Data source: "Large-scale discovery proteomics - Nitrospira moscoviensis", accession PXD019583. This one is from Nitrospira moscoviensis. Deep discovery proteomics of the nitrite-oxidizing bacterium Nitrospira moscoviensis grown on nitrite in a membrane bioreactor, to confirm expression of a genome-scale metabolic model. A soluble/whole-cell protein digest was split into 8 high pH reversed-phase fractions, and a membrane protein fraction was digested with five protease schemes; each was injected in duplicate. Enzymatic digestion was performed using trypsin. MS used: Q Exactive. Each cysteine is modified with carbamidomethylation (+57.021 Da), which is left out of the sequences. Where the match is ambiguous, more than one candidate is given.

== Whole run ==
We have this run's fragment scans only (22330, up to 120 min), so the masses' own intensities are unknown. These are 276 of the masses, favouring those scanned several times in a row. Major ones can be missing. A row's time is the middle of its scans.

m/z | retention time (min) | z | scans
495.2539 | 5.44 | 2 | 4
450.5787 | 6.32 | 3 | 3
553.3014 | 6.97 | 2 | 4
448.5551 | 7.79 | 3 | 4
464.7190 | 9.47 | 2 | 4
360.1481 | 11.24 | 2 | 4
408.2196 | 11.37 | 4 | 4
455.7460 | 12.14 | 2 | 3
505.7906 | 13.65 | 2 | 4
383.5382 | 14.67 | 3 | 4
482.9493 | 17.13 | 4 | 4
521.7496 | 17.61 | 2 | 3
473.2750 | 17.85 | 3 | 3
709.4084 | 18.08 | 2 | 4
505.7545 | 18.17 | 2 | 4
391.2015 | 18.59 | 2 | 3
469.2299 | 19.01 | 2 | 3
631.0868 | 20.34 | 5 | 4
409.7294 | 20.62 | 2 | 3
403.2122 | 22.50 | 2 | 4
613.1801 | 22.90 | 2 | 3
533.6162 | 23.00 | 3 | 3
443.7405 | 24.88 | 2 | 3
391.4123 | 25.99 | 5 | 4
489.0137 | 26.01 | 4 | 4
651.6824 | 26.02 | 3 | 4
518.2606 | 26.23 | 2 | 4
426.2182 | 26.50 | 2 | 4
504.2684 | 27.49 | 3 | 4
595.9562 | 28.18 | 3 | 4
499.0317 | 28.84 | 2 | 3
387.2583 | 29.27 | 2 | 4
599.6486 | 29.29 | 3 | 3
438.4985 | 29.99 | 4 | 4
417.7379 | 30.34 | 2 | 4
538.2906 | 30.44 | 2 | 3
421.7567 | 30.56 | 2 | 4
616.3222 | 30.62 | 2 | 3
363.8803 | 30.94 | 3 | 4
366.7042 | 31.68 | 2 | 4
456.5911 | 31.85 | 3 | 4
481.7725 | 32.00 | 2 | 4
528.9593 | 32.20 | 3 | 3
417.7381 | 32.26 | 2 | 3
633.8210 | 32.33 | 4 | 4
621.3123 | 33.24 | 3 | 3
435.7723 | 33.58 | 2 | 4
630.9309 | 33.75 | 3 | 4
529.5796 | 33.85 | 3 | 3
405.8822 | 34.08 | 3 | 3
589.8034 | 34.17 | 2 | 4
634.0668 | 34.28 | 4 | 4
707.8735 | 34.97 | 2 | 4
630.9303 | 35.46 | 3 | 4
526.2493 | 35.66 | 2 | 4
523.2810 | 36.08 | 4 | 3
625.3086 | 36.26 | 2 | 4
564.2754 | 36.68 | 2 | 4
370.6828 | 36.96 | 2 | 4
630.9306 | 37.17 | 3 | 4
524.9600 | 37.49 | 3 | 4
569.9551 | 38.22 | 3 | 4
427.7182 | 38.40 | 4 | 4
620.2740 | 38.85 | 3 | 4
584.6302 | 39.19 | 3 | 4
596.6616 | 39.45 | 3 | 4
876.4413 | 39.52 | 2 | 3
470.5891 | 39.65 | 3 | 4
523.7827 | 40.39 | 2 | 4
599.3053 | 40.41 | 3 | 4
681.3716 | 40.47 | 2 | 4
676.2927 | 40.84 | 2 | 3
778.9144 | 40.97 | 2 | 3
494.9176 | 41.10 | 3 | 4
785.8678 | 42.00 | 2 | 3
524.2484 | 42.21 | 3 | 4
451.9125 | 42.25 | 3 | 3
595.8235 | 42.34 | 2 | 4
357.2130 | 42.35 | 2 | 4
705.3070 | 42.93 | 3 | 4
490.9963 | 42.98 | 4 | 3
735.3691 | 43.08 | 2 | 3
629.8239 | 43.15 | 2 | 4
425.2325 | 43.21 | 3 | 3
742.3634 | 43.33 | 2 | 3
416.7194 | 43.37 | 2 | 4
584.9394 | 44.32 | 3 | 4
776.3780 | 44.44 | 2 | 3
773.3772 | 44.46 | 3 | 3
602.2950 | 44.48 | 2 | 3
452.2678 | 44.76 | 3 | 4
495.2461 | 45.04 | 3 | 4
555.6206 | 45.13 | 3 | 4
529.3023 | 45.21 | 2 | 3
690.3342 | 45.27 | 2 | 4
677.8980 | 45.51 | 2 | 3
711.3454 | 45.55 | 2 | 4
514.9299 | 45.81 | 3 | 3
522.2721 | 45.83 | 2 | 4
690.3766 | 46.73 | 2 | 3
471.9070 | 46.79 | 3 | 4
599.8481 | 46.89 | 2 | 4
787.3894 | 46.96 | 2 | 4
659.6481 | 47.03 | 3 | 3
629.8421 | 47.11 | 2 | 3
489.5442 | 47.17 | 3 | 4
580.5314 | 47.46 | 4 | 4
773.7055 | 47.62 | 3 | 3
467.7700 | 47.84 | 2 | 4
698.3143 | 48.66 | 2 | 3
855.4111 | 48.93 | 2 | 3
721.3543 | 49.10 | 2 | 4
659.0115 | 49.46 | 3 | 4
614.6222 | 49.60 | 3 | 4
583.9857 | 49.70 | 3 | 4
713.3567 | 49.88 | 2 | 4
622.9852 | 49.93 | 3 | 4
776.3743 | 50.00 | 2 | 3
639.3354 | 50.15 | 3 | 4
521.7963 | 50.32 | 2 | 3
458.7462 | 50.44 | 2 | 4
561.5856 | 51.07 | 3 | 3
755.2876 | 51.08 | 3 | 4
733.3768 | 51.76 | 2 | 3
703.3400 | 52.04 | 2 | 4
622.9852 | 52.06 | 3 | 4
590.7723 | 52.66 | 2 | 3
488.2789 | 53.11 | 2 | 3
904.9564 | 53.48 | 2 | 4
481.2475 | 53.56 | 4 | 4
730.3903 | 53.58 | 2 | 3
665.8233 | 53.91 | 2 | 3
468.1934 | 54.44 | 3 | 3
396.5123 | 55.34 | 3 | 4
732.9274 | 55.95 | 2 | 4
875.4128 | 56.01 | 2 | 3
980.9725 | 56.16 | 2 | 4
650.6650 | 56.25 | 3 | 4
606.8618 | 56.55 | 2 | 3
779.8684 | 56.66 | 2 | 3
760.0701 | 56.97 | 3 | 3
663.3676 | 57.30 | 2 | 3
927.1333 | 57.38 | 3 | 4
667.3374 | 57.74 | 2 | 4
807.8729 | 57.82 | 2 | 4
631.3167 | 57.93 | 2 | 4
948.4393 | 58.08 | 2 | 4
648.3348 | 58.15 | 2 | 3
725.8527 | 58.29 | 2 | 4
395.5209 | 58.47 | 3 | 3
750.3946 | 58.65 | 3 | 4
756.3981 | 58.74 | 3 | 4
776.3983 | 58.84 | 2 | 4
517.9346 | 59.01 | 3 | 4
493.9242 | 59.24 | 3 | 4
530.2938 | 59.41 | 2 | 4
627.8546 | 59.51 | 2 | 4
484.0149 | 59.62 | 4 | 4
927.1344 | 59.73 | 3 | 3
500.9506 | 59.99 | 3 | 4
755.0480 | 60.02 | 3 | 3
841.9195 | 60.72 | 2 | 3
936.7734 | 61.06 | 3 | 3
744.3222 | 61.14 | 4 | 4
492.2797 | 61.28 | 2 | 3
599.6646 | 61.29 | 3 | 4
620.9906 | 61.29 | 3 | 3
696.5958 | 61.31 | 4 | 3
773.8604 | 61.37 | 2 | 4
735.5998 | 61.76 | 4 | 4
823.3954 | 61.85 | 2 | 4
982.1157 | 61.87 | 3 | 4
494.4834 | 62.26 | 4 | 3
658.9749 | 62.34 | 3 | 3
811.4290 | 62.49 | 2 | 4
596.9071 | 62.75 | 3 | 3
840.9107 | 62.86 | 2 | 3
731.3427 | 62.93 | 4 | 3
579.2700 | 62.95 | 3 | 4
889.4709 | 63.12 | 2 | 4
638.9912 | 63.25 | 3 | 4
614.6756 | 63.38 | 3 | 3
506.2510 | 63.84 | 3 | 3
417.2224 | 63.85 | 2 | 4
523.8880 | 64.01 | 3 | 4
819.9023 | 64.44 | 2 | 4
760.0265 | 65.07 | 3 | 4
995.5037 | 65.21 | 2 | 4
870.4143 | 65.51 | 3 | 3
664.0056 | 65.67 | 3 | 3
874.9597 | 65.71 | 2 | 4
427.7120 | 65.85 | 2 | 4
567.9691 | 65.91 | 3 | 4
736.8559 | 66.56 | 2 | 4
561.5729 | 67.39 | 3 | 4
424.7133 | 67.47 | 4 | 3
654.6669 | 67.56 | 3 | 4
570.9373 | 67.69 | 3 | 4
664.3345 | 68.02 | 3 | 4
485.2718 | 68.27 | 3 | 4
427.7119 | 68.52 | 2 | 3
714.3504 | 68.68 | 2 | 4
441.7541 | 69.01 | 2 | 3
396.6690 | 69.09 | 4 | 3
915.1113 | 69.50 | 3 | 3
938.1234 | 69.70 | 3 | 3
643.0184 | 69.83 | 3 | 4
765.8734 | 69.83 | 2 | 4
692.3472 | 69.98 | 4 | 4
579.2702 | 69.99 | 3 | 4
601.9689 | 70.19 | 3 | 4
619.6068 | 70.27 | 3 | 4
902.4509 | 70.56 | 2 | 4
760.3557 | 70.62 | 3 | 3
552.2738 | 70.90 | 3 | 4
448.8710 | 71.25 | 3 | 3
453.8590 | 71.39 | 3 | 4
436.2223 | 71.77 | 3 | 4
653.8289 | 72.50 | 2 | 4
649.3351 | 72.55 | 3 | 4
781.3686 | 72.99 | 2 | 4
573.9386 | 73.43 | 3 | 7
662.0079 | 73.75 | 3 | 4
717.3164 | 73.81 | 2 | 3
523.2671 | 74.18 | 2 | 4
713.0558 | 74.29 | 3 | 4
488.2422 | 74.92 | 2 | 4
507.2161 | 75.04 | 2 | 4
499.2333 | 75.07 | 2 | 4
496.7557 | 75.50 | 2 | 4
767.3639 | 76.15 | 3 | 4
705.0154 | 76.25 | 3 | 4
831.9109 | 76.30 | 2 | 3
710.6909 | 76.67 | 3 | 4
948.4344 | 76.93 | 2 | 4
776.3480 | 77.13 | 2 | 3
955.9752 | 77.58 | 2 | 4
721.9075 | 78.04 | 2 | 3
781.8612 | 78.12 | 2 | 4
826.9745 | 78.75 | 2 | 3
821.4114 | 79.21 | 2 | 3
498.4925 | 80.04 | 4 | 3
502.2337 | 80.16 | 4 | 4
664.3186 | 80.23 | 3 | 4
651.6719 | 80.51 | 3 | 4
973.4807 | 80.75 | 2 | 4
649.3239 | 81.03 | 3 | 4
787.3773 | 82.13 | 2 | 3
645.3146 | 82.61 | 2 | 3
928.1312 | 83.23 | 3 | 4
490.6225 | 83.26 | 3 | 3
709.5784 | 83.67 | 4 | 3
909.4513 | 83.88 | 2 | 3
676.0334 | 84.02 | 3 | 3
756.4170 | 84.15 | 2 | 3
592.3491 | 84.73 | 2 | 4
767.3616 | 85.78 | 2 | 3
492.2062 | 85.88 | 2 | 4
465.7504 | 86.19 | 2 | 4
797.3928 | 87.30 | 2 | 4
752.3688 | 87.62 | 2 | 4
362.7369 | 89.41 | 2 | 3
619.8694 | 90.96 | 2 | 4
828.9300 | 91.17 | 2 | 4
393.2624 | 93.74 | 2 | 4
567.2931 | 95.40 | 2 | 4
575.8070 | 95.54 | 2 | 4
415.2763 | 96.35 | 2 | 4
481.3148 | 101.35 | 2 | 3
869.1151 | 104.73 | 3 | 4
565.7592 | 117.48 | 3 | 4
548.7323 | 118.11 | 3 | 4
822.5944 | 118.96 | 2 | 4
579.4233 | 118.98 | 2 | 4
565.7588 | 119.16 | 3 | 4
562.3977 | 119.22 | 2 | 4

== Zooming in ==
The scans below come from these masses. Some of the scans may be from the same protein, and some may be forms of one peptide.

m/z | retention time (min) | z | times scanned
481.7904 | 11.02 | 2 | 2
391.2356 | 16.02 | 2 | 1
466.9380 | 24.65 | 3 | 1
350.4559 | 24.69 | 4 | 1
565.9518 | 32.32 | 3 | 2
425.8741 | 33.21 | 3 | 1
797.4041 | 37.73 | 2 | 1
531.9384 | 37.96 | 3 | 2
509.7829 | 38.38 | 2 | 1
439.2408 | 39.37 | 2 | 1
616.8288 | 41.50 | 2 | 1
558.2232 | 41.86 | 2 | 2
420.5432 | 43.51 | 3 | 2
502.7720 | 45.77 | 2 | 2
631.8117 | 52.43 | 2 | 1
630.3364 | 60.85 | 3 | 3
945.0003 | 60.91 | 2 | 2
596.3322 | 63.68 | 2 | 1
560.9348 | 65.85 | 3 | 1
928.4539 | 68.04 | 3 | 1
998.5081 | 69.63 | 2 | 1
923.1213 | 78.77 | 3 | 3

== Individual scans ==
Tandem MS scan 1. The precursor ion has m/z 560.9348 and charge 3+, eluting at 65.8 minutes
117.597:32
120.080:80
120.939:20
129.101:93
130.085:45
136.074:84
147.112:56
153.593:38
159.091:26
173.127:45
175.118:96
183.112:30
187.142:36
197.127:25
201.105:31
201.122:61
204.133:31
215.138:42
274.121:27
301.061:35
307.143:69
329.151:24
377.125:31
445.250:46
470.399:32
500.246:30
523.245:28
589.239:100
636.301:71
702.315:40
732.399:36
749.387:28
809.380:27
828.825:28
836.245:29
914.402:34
Peak annotations: y1 +K at 147.112, y2 +C at 307.143, y5 +TDL at 636.301, y6 +L at 749.387, b5 at 589.239, b6 +L at 702.315, b9²⁺ +ETL at 523.245, y1-H2O at 129.101, y1-NH3 at 130.085, b8-H2O at 914.402
Putative peptide: GRMEDLETLTDLCK
Posterior probability: 90%
Other possibilities: none in contention

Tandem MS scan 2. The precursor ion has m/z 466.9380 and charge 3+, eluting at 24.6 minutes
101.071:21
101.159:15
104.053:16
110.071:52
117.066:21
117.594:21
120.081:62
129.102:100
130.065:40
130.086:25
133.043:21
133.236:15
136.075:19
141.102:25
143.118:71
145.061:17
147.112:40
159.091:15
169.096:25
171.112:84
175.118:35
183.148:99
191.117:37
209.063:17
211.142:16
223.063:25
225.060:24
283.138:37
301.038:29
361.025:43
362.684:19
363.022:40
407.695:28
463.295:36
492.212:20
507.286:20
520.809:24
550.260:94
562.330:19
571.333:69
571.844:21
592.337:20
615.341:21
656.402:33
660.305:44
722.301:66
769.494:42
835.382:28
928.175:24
Peak annotations: y1 +K at 147.112, y5 at 656.402, y6 +L at 769.494, y8²⁺ +GV at 463.295, y9²⁺ +D at 520.809, y10²⁺ +T at 571.333, b2 +SG at 145.061, y1-H2O at 129.102, y1-NH3 at 130.086, y10-H2O²⁺ at 562.330, a2 at 117.066, imm(Q) at 101.071
Putative peptide: SGITDGVLKRPQK
Posterior probability: 99%
Other possibilities: none in contention

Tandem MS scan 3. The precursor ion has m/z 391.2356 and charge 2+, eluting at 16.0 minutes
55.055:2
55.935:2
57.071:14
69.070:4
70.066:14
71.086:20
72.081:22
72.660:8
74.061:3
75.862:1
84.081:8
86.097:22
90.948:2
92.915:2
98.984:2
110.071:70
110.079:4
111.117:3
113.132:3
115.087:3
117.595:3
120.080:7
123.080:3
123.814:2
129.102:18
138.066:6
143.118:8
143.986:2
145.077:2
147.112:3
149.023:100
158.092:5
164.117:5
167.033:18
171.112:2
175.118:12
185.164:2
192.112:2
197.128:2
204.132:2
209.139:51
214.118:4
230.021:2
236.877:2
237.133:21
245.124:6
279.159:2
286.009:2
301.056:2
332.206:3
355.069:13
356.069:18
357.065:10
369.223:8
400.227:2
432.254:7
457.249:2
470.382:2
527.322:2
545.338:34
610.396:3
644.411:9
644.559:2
Peak annotations: y1 +R at 175.118, y4 +GLS at 432.254, y5 +L at 545.338, y6 +V at 644.411, b2 +HV at 237.133, y1-NH3 at 158.092, y2-NH3 at 245.124, y5-H2O at 527.322, b3-H2O at 332.206, a2 at 209.139, internal LG-CO at 143.118, internal LG at 171.112, imm(V) at 72.081, imm(L/I) at 86.097, imm(H) at 110.071
Putative peptide: HVLGLSR
Posterior probability: 99%
Other possibilities: none in contention

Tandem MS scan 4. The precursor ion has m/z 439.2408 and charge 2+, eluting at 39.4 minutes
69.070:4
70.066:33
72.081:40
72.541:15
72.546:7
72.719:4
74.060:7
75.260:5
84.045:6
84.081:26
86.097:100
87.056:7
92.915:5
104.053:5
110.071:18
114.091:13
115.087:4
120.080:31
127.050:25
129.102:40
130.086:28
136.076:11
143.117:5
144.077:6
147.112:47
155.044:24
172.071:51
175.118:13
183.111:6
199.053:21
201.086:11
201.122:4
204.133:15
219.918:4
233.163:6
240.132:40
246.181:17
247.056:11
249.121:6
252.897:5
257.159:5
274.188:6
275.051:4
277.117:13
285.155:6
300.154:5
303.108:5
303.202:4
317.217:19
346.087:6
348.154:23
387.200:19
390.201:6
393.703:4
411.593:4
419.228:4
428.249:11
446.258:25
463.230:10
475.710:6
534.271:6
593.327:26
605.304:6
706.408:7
Peak annotations: y1 +K at 147.112, y2 +V at 246.181, y3 +A at 317.217, y4 +E at 446.258, y5 +F at 593.327, y6 +L at 706.408, b2 +GN at 172.071, b3 +L at 285.155, y1-H2O at 129.102, y1-NH3 at 130.086, y4-H2O at 428.249, b2-NH3 at 155.044, a2 at 144.077, a3 at 257.159, internal EA at 201.086, internal FE-CO at 249.121, internal FE at 277.117, internal EAV at 300.154, internal FEA at 348.154, internal LFE at 390.201, imm(V) at 72.081, imm(E-H2O) at 84.045, imm(K-NH3) at 84.081, imm(L/I) at 86.097, imm(N) at 87.056, imm(F) at 120.080
Putative peptide: GNLFEAVK
Posterior probability: 99%
Other possibilities: none in contention

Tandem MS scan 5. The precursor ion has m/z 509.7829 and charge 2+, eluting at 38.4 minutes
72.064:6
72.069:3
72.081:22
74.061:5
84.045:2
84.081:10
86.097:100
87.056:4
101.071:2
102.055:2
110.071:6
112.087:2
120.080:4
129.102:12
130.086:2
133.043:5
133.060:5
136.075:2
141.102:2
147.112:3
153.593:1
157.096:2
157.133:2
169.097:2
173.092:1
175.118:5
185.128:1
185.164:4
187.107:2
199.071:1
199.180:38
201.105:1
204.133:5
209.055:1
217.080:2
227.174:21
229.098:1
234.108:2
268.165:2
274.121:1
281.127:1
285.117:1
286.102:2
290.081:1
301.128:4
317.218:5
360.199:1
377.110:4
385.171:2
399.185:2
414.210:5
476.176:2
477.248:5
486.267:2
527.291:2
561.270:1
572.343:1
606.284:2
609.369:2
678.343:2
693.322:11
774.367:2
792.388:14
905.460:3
Peak annotations: y1 +K at 147.112, y2 +G at 204.133, y3 +L at 317.218, y4 +C at 477.248, y5 +E at 606.284, y6 +S at 693.322, y7 +V at 792.388, b2 +IL at 227.174, y1-H2O at 129.102, y1-NH3 at 130.086, y2-NH3 at 187.107, a2 at 199.180, internal SE-H2O at 199.071, internal SE at 217.080, internal CL at 274.121, internal EC at 290.081, internal SEC at 377.110, internal VSEC at 476.176, imm(V) at 72.081, imm(E-H2O) at 84.045, imm(K-NH3) at 84.081, imm(L/I) at 86.097, imm(E) at 102.055, imm(C(cam)) at 133.043
Putative peptide: ILVSECLGK
Posterior probability: 99%
Other possibilities: none in contention

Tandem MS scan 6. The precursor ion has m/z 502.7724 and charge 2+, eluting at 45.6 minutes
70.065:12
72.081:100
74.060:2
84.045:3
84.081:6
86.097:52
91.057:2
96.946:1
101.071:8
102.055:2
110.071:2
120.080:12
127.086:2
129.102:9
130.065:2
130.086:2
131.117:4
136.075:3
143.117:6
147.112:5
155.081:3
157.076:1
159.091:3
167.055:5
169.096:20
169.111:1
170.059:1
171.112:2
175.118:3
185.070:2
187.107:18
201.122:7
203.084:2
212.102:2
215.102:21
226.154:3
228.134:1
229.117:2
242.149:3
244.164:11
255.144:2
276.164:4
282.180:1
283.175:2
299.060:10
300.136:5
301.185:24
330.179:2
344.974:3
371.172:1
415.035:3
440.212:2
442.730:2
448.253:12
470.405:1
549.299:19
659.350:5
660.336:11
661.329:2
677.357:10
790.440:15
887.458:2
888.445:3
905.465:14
Peak annotations: y1 +K at 147.112, y2 +P at 244.164, y3 +G at 301.185, y4 +F at 448.253, y5 +T at 549.299, y6 +Q at 677.357, y7 +L at 790.440, y8 +D at 905.465, b2 +VD at 215.102, y1-H2O at 129.102, y1-NH3 at 130.086, y2-H2O at 226.154, y3-H2O at 283.175, y6-H2O at 659.350, y6-NH3 at 660.336, y6-H2O²⁺ at 330.179, y8-H2O at 887.458, y8-NH3 at 888.445, a2 at 187.107, internal GP-CO at 127.086, internal GP at 155.081, internal DL-CO at 201.122, internal DL at 229.117, internal LQ at 242.149, imm(P) at 70.065, imm(V) at 72.081, imm(T) at 74.060, imm(Q-NH3) at 84.045, imm(K-NH3) at 84.081, imm(L/I) at 86.097, imm(Q) at 101.071, imm(F) at 120.080
Putative peptide: VDLQTFGPK
Posterior probability: 99%
Other possibilities: none in contention

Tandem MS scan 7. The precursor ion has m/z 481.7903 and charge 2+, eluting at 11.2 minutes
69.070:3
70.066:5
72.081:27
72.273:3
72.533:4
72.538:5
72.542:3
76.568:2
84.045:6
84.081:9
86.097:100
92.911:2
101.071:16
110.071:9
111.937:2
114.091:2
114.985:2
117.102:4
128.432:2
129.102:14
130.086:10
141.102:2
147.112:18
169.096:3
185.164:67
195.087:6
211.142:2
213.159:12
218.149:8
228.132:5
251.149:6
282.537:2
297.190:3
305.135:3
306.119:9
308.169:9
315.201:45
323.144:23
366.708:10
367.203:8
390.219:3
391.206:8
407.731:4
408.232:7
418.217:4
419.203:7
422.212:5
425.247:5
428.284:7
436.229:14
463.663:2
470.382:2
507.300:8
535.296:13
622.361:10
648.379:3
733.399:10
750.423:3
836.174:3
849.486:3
Peak annotations: y1 +K at 147.112, y2 +A at 218.149, y3 +P at 315.201, y4 +I at 428.284, y6 +GH at 622.361, y7 +Q at 750.423, y8 +V at 849.486, y8²⁺ at 425.247, b2 +IV at 213.159, b5 +QGH at 535.296, b6 +I at 648.379, y1-H2O at 129.102, y1-NH3 at 130.086, y3-H2O at 297.190, y7-NH3 at 733.399, y7-NH3²⁺ at 367.203, a2 at 185.164, a5 at 507.300, internal PA-CO at 141.102, internal PA at 169.096, internal GH at 195.087, internal IP at 211.142, internal VQ at 228.132, internal HI at 251.149, internal GHI at 308.169, internal QGH at 323.144, internal VQGH at 422.212, internal QGHI at 436.229, imm(P) at 70.066, imm(V) at 72.081, imm(Q-NH3) at 84.045, imm(K-NH3) at 84.081, imm(L/I) at 86.097, imm(Q) at 101.071, imm(H) at 110.071
Putative peptide: IVQGHIPAK
Posterior probability: 99%
Other possibilities: none in contention

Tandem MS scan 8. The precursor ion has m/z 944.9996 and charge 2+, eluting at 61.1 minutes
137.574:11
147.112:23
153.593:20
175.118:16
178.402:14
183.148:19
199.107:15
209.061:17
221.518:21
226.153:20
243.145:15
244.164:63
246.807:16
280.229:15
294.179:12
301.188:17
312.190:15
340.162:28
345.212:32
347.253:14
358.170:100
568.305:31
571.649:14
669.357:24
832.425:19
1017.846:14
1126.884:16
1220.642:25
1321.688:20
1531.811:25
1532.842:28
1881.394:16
Peak annotations: y1 +K at 147.112, y2 +P at 244.164, y3 +T at 345.212, y11 at 1220.642, y12 +T at 1321.688, y14 +PL at 1531.811, b3 +GGK at 243.145, b4 +D at 358.170, b6 +PL at 568.305, b7 +T at 669.357, b8 +Y at 832.425, y2-H2O at 226.153, b4-H2O at 340.162, internal TP at 199.107, internal PLT-H2O at 294.179, internal PLT at 312.190
Putative peptide: GGKDPLTYIGNSEIVTPK
Posterior probability: 90%
Other possibilities: none in contention

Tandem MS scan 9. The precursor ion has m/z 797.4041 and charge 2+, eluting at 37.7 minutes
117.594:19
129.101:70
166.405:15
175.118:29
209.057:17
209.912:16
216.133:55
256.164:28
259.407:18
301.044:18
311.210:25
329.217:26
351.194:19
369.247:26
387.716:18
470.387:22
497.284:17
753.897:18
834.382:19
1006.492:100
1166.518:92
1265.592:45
Peak annotations: y1 +R at 175.118, y9 at 1006.492, y10 +C at 1166.518, y11 +V at 1265.592, b2 +SK at 216.133, b3 +L at 329.217, b3-H2O at 311.210
Putative peptide: SKLVCPSNLAYGER
Posterior probability: 90%
Other possibilities: none in contention

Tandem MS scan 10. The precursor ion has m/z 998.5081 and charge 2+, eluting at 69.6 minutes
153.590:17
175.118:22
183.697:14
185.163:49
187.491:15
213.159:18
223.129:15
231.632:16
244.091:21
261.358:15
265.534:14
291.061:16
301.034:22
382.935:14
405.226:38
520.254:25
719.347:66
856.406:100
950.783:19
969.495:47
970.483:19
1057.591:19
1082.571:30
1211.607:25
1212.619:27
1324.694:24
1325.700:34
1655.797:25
Peak annotations: y1 +R at 175.118, y3 +VM at 405.226, y4 +D at 520.254, y6 +AQ at 719.347, y7 +H at 856.406, y8 +I at 969.495, y9 +L at 1082.571, y10 +E at 1211.607, y11 +L at 1324.694, y14 +DSE at 1655.797, b2 +VI at 213.159, a2 at 185.163, internal QD at 244.091, y10 isotope at 1212.619, y11 isotope at 1325.700
Putative peptide: VIQDSELELIHAQDVMR
Posterior probability: 99%
Other possibilities: none in contention

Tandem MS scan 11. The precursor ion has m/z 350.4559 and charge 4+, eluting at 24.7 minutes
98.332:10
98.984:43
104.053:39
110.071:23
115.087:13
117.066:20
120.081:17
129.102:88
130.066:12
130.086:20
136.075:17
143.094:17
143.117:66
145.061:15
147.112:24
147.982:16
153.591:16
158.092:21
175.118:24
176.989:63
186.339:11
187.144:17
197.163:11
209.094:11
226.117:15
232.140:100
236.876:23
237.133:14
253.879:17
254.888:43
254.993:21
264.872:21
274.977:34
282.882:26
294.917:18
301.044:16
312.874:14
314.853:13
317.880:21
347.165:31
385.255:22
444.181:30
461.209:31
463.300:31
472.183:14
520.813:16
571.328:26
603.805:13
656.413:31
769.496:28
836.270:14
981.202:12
Same neutral mass as scan 2, at another charge and at about the same time. Recurring here: scan 2's b2, y1, y5, y6, y8²⁺ and y9²⁺.
Peak annotations: y1 +K at 147.112, y5 at 656.413, y6 +L at 769.496, y6²⁺ at 385.255, y8²⁺ +GV at 463.300, y9²⁺ +D at 520.813, b2 +SG at 145.061, y1-H2O at 129.102, y1-NH3 at 130.086, a2 at 117.066
Putative peptide: SGITDGVLKRPQK
Posterior probability: 99%
Other possibilities: none in contention

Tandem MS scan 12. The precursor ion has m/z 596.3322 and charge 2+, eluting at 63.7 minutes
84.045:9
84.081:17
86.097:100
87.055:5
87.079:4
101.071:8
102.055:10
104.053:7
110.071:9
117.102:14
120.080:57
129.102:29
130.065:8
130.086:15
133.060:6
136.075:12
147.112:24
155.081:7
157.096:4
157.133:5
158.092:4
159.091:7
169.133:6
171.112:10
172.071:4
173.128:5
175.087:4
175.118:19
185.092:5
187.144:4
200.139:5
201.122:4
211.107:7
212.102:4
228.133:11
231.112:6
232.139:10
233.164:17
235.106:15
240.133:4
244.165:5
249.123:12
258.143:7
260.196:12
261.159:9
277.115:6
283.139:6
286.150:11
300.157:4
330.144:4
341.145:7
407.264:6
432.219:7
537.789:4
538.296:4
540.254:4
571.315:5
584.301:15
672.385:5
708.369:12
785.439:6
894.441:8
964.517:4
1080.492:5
Peak annotations: y1 +K at 147.112, y2 +I at 260.196, y3 +F at 407.264, b2 +VQ at 228.133, y1-H2O at 129.102, y1-NH3 at 130.086, y9-H2O²⁺ at 537.789, b2-NH3 at 211.107, a2 at 200.139, imm(E-H2O) at 84.045, imm(K-NH3) at 84.081, imm(L/I) at 86.097, imm(Q) at 101.071, imm(E) at 102.055, imm(F) at 120.080
Putative peptide: VQEDSLLFIK
Posterior probability: 90%
Other possibilities: none in contention

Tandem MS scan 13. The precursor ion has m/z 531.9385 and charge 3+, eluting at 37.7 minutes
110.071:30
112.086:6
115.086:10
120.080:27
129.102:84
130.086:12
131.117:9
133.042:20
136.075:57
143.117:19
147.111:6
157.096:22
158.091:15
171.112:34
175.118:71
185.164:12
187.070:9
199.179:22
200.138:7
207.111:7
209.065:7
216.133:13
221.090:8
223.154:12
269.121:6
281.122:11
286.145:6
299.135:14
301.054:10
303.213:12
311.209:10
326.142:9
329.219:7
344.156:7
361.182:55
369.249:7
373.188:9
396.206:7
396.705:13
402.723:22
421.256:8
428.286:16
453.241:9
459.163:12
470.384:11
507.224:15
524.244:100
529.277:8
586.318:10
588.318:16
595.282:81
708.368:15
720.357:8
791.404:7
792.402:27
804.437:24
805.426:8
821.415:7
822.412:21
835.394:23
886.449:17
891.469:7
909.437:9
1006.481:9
The same neutral mass as scan 9, in a different charge state and at about the same time. Recurring here: that scan's b2, b3, y1 and y9.
Peak annotations: y1 +R at 175.118, y3 +GE at 361.182, y4 +Y at 524.244, y5 +A at 595.282, y6 +L at 708.368, y7 +N at 822.412, y8 +S at 909.437, y9 +P at 1006.481, b2 +SK at 216.133, b3 +L at 329.219, b4 +V at 428.286, b5 +C at 588.318, b8 +PSN at 886.449, y1-NH3 at 158.091, y3-NH3 at 344.156, y4-NH3 at 507.224, b3-H2O at 311.209, b5-NH3²⁺ at 286.145, internal GE at 187.070, internal YG at 221.090, internal PSN-H2O at 281.122, internal PSN at 299.135, internal LVC at 373.188, internal CPSN at 459.163, imm(R-NH3) at 112.086, imm(C(cam)) at 133.042, imm(Y) at 136.075
Putative peptide: SKLVCPSNLAYGER
Posterior probability: 99%
Other possibilities: none in contention

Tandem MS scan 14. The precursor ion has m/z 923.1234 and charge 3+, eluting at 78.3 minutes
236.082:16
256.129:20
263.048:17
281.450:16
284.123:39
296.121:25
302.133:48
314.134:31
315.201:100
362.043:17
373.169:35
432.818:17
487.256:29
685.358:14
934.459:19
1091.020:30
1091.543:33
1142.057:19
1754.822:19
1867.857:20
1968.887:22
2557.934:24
Peak annotations: y3 +PAK at 315.201, y5 +GD at 487.256, y13²⁺ at 685.358, y17 at 1754.822, y18²⁺ +I at 934.459, y21²⁺ +PSE at 1091.020, b3 +DSV at 302.133, b4 +A at 373.169, b3-H2O at 284.123, internal PSE-H2O at 296.121, internal PSE at 314.134
Putative peptide: DSVALTPSEIAEGQALMARPQDGDPAK
Posterior probability: 90%
Other possibilities: none in contention

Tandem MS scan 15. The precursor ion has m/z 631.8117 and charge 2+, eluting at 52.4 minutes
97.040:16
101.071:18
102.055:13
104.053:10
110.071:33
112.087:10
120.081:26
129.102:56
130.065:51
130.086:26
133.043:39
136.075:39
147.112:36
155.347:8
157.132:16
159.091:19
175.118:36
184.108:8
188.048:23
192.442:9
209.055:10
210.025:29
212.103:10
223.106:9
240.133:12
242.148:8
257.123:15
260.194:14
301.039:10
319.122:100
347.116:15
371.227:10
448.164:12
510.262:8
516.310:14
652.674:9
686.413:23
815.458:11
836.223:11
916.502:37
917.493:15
Peak annotations: y1 +K at 147.112, y2 +I at 260.194, y4 +QQ at 516.310, y6 +GL at 686.413, y7 +E at 815.458, y8 +T at 916.502, b2 +CW at 347.116, b3 +T at 448.164, y1-H2O at 129.102, y1-NH3 at 130.086, y3-NH3 at 371.227, a1 at 133.043, a2 at 319.122, internal LQ at 242.148, internal QQ at 257.123, imm(Q) at 101.071, imm(E) at 102.055, imm(W) at 159.091
Putative peptide: CWTEGLQQIK
Posterior probability: 99%
Other possibilities: none in contention

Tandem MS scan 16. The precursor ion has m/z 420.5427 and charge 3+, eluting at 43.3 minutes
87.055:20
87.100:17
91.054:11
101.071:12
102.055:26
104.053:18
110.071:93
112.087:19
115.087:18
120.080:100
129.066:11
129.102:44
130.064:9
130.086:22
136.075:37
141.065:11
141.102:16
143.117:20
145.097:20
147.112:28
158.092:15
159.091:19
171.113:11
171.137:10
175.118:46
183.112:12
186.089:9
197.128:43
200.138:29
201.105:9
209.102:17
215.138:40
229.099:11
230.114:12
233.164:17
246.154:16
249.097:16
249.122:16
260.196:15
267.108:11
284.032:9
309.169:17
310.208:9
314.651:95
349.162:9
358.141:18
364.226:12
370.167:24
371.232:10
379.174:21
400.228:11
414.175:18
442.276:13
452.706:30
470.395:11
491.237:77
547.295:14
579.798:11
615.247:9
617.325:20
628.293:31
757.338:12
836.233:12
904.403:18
Peak annotations: y1 +R at 175.118, y5 at 491.237, y6 +H at 628.293, y6²⁺ at 314.651, y7 +E at 757.338, y7²⁺ at 379.174, y8 +F at 904.403, y8²⁺ at 452.706, y1-NH3 at 158.092, y7-H2O²⁺ at 370.167, a1 at 102.055, a2 at 215.138, internal AG-CO at 101.071, internal AG at 129.066, internal HA at 209.102, internal EH-H2O at 249.097, internal EH at 267.108, internal FEH at 414.175, imm(M) at 104.053, imm(H) at 110.071, imm(R-NH3) at 112.087, imm(F) at 120.080
Putative peptide: ELIFEHAGGMR
Posterior probability: 99%
Other possibilities: none in contention

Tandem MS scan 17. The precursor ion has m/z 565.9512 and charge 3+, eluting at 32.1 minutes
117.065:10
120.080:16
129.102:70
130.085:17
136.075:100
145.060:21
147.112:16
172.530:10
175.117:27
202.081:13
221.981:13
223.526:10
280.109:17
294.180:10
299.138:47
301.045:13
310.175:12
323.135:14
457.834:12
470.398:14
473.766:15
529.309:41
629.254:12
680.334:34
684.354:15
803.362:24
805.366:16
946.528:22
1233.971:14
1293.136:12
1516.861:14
Peak annotations: y1 +R at 175.117, y5 at 529.309, y9 at 946.528, y9²⁺ at 473.766, b2 +SG at 145.060, b3 +G at 202.081, a2 at 117.065, imm(F) at 120.080
Putative peptide: SGGQCFISTTKPGVTR
Posterior probability: 90%
Other possibilities: none in contention

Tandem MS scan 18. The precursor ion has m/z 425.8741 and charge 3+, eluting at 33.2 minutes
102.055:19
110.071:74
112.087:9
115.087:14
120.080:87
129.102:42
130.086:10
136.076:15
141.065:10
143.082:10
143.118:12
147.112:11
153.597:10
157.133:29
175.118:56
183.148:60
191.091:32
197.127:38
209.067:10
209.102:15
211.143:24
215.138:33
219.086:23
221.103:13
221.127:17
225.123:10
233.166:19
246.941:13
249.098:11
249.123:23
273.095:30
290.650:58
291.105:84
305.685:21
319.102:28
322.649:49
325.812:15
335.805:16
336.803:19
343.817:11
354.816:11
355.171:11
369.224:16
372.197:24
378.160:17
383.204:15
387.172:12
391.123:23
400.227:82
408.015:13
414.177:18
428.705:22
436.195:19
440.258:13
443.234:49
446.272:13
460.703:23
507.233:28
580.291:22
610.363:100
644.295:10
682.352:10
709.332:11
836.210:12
Compared with scan 16, this peptide measures about 15.99 Da heavier. The peaks in common include scan 16's y1. Shifted by that mass, divided by the ion's charge: scan 16's y5 to 507.233, y6 to 644.295, y6²⁺ to 322.649, y7²⁺ to 387.172, y8²⁺ to 460.703.
Peak annotations: y1 +R at 175.118, y4 +GGM[Oxidation] at 436.195, y5 +A at 507.233, y6 +H at 644.295, y6²⁺ at 322.649, y7²⁺ +E at 387.172, y8²⁺ +F at 460.703, y4-CH4SO at 372.197, y5-CH4SO at 443.234, y6-CH4SO at 580.291, y6-CH4SO²⁺ at 290.650, y7-CH4SO at 709.332, y7-CH4SO²⁺ at 355.171, y7-H2O²⁺ at 378.160, y8-CH4SO²⁺ at 428.705, b2-H2O at 225.123, a1 at 102.055, a2 at 215.138, internal FEH at 414.177, imm(H) at 110.071, imm(R-NH3) at 112.087, imm(F) at 120.080
Putative peptide: ELIFEHAGGM[Oxidation]R
Posterior probability: 99%
Other possibilities: none in contention

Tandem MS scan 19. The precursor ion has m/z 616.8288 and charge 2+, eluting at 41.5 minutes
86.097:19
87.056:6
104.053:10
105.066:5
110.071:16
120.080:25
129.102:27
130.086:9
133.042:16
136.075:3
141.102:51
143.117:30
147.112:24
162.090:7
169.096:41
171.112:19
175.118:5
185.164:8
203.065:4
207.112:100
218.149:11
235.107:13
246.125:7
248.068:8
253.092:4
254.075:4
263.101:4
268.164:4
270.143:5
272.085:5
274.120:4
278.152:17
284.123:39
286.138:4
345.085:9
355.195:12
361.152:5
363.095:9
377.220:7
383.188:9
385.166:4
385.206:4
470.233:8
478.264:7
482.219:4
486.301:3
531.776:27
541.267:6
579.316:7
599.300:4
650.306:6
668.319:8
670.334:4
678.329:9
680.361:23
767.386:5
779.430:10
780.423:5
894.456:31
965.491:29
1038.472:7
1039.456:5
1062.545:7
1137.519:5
Peak annotations: y1 +K at 147.112, y2 +M at 278.152, y3 +V at 377.220, y4 +T at 478.264, y5 +T at 579.316, y6 +T at 680.361, y7 +V at 779.430, y8 +D at 894.456, y9 +A at 965.491, y10 +P at 1062.545, y10²⁺ at 531.776, b2 +VA at 171.112, b3 +P at 268.164, y1-H2O at 129.102, y1-NH3 at 130.086, a2 at 143.117, internal PAD at 284.123, internal ADV at 286.138, internal PADV at 383.188, imm(M) at 104.053
Putative peptide: VAPADVTTTVMK
Posterior probability: 99%
Other possibilities: none in contention

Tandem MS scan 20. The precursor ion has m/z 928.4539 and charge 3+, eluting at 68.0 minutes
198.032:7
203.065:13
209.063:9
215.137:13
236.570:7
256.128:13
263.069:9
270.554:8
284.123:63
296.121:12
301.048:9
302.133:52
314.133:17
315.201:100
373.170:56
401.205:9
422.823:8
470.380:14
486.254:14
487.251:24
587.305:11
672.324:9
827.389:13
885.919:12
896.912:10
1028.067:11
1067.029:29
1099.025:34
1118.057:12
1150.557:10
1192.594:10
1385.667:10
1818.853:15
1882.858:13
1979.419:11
Against scan 14, the neutral mass is about 15.99 Da heavier. Recurring here: that scan's b3, b4, y3 and y5. Moved by the same mass, divided by the ion's charge: that scan's y21²⁺ to 1099.025.
Peak annotations: y3 +PAK at 315.201, y5 +GD at 487.251, y8 +PQD at 827.389, y13 at 1385.667, y17²⁺ at 885.919, y21²⁺ at 1099.025, b2 +DS at 203.065, b3 +V at 302.133, b4 +A at 373.170, b5 +L at 486.254, b6 +T at 587.305, y21-CH4SO²⁺ at 1067.029, b3-H2O at 284.123, internal LT at 215.137, internal PSE-H2O at 296.121, internal PSE at 314.133
Putative peptide: DSVALTPSEIAEGQALM[Oxidation]ARPQDGDPAK
Posterior probability: 90%
Other possibilities: none in contention

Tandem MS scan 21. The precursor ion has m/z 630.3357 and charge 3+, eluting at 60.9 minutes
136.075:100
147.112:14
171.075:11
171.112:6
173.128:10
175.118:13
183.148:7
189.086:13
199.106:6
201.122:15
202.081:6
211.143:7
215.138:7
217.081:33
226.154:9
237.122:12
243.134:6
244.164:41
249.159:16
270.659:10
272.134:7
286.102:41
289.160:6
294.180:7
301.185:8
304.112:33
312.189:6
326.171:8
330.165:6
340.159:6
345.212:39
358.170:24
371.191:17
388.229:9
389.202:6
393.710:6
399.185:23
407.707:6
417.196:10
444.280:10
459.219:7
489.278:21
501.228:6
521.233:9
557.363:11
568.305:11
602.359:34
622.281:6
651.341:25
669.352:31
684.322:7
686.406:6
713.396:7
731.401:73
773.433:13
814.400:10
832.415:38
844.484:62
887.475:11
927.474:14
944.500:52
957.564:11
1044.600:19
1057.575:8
Same neutral mass as scan 8, at another charge and at about the same time. Recurring here: that scan's b4, b6, b7, b8, y1, y2 and y3.
Peak annotations: y1 +K at 147.112, y2 +P at 244.164, y3 +T at 345.212, y4 +V at 444.280, y5 +I at 557.363, y6 +E at 686.406, y7 +S at 773.433, y8 +N at 887.475, y9 +G at 944.500, y10 +I at 1057.575, b4 at 358.170, b6 +PL at 568.305, b7 +T at 669.352, b8 +Y at 832.415, y2-H2O at 226.154, y9-NH3 at 927.474, b4-H2O at 340.159, b4-NH3²⁺ at 171.075, b7-H2O at 651.341, b7-H2O²⁺ at 326.171, b8-H2O at 814.400, b8-H2O²⁺ at 407.707, internal IG at 171.112, internal VT-CO at 173.128, internal PL-CO at 183.148, internal SE-CO at 189.086, internal TP at 199.106, internal VT at 201.122, internal NS at 202.081, internal PL at 211.143, internal LT at 215.138, internal SE at 217.081, internal EI at 243.134, internal PLT-H2O at 294.180, internal PLT at 312.189, internal SEI at 330.165, imm(Y) at 136.075
Putative peptide: GGKDPLTYIGNSEIVTPK
Posterior probability: 99%
Other possibilities: none in contention

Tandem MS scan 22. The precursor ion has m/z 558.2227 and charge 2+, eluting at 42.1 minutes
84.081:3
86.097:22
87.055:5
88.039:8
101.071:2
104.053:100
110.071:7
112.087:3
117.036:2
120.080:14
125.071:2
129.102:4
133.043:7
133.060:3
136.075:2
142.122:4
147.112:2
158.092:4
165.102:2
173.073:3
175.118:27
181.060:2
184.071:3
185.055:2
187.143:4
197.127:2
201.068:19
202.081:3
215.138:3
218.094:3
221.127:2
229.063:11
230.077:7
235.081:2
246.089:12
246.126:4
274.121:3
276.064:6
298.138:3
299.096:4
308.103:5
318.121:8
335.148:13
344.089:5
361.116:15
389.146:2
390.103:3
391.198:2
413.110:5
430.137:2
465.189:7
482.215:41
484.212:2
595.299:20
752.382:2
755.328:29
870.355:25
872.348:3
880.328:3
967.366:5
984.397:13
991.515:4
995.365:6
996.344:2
Peak annotations: y1 +R at 175.118, y2 +C at 335.148, y3 +F at 482.215, y4 +I at 595.299, y5 +C at 755.328, y6 +D at 870.355, y7 +N at 984.397, b2 +MN at 246.089, b3 +D at 361.116, y1-NH3 at 158.092, y2-NH3 at 318.121, y3-NH3 at 465.189, y7-NH3 at 967.366, b2-NH3 at 229.063, b3-NH3 at 344.089, a2 at 218.094, internal ND-CO at 202.081, internal ND at 230.077, internal CI-CO at 246.126, internal CI at 274.121, internal DC at 276.064, internal FC at 308.103, internal DCI at 389.146, internal NDC at 390.103, imm(L/I) at 86.097, imm(N) at 87.055, imm(D) at 88.039, imm(M) at 104.053, imm(R-NH3) at 112.087, imm(F) at 120.080, imm(C(cam)) at 133.043
Putative peptide: MNDCIFCR
Posterior probability: 99%
Other possibilities: none in contention

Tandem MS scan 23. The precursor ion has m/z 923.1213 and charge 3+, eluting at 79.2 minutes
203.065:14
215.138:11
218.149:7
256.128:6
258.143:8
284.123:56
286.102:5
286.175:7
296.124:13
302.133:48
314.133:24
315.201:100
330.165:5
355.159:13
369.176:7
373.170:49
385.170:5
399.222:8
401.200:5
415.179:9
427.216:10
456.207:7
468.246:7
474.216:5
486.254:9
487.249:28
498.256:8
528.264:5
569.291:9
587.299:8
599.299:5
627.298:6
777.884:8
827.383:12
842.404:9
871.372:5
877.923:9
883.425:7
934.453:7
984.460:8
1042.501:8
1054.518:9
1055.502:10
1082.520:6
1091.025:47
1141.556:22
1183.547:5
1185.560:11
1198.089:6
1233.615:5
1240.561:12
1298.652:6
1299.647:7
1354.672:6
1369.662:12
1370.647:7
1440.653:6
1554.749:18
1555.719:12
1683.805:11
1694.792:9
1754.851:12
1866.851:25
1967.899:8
The same precursor as scan 14. The peaks in common include scan 14's b3, b4, y3, y5, y17, y18²⁺ and y21²⁺.
Peak annotations: y2 +AK at 218.149, y3 +P at 315.201, y5 +GD at 487.249, y8 +PQD at 827.383, y10 +AR at 1054.518, y11 +M at 1185.560, y12 +L at 1298.652, y13 +A at 1369.662, y15 +GQ at 1554.749, y15²⁺ at 777.884, y16 +E at 1683.805, y16²⁺ at 842.404, y17 +A at 1754.851, y17²⁺ at 877.923, y18²⁺ +I at 934.453, y20²⁺ +SE at 1042.501, y21²⁺ +P at 1091.025, y22²⁺ +T at 1141.556, y23²⁺ +L at 1198.089, y24²⁺ +A at 1233.615, b2 +DS at 203.065, b3 +V at 302.133, b4 +A at 373.170, b5 +L at 486.254, b6 +T at 587.299, y21-NH3²⁺ at 1082.520, b3-H2O at 284.123, b4-H2O at 355.159, b5-H2O at 468.246, b6-H2O at 569.291, internal LT at 215.138, internal SVA at 258.143, internal ALT at 286.175, internal PSE-H2O at 296.124, internal PSE at 314.133, internal SEI at 330.165, internal LTPS at 399.222, internal SEIA at 401.200, internal TPSE at 415.179, internal PSEI at 427.216, internal PSEIA at 498.256, internal PSEIAE at 627.298, y12 isotope at 1299.647
Putative peptide: DSVALTPSEIAEGQALMARPQDGDPAK
Posterior probability: 99%
Other possibilities: none in contention

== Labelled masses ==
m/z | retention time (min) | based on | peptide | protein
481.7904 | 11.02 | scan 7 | IVQGHIPAK | Putative HIT-like protein (A0A0K2G8L1)
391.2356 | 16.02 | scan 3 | HVLGLSR | Uncharacterized protein (A0A0K2GFZ4)
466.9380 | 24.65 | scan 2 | SGITDGVLKRPQK | fkpA
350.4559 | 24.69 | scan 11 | SGITDGVLKRPQK | fkpA
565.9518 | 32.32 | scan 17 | SGGQCFISTTKPGVTR | Uncharacterized protein (A0A0K2GFZ4)
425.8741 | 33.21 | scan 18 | ELIFEHAGGM[Oxidation]R | nuoF
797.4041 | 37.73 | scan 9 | SKLVCPSNLAYGER | fkpA
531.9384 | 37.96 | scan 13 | SKLVCPSNLAYGER | fkpA
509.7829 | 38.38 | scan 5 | ILVSECLGK | Uncharacterized protein (A0A0K2GFZ4)
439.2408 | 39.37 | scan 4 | GNLFEAVK | Uncharacterized protein (A0A0K2GFZ4)
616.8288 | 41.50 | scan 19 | VAPADVTTTVMK | nuoF
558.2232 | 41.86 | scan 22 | MNDCIFCR | Putative HIT-like protein (A0A0K2G8L1)
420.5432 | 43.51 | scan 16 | ELIFEHAGGMR | nuoF
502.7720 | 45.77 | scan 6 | VDLQTFGPK | fkpA
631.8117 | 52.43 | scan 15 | CWTEGLQQIK | fkpA
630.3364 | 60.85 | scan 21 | GGKDPLTYIGNSEIVTPK | Putative N-carbamoyl-D-amino acid hydrolase (A0A0K2GHA1)
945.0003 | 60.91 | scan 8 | GGKDPLTYIGNSEIVTPK | Putative N-carbamoyl-D-amino acid hydrolase (A0A0K2GHA1)
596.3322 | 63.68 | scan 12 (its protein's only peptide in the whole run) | VQEDSLLFIK | Uncharacterized protein (A0A0K2GCI4) (rests on one peptide)
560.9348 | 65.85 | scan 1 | GRMEDLETLTDLCK | nuoF
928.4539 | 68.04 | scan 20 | DSVALTPSEIAEGQALM[Oxidation]ARPQDGDPAK | Putative Peptidyl-prolyl cis-trans isomerase D (A0A0K2G8J9)
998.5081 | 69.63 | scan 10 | VIQDSELELIHAQDVMR | Uncharacterized protein (A0A0K2GFZ4)
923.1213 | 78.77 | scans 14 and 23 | DSVALTPSEIAEGQALMARPQDGDPAK | Putative Peptidyl-prolyl cis-trans isomerase D (A0A0K2G8J9)

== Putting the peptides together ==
- Scans 1, 16, 18 and 19: 3 peptides of NADH-quinone oxidoreductase subunit F (nuoF, A0A0K2G7R9). These scans cover residues 40-51, 267-277 and 371-384 of its 435 residues.
- Scans 2, 6, 9, 11, 13 and 15: 4 peptides of Peptidyl-prolyl cis-trans isomerase (fkpA, A0A0K2GB55). These scans cover residues 60-81, 174-183 and 188-201 of its 226 residues.
- Scans 3, 4, 5, 10 and 17: 5 peptides of Uncharacterized protein (NITMOv2_3488, A0A0K2GFZ4). These scans cover residues 28-34, 163-179, 200-208, 257-264 and 267-282 of its 368 residues.
- Scans 7 and 22: 2 peptides of Putative HIT-like protein (NITMOv2_0845, A0A0K2G8L1). These scans cover residues 1-17 of its 114 residues.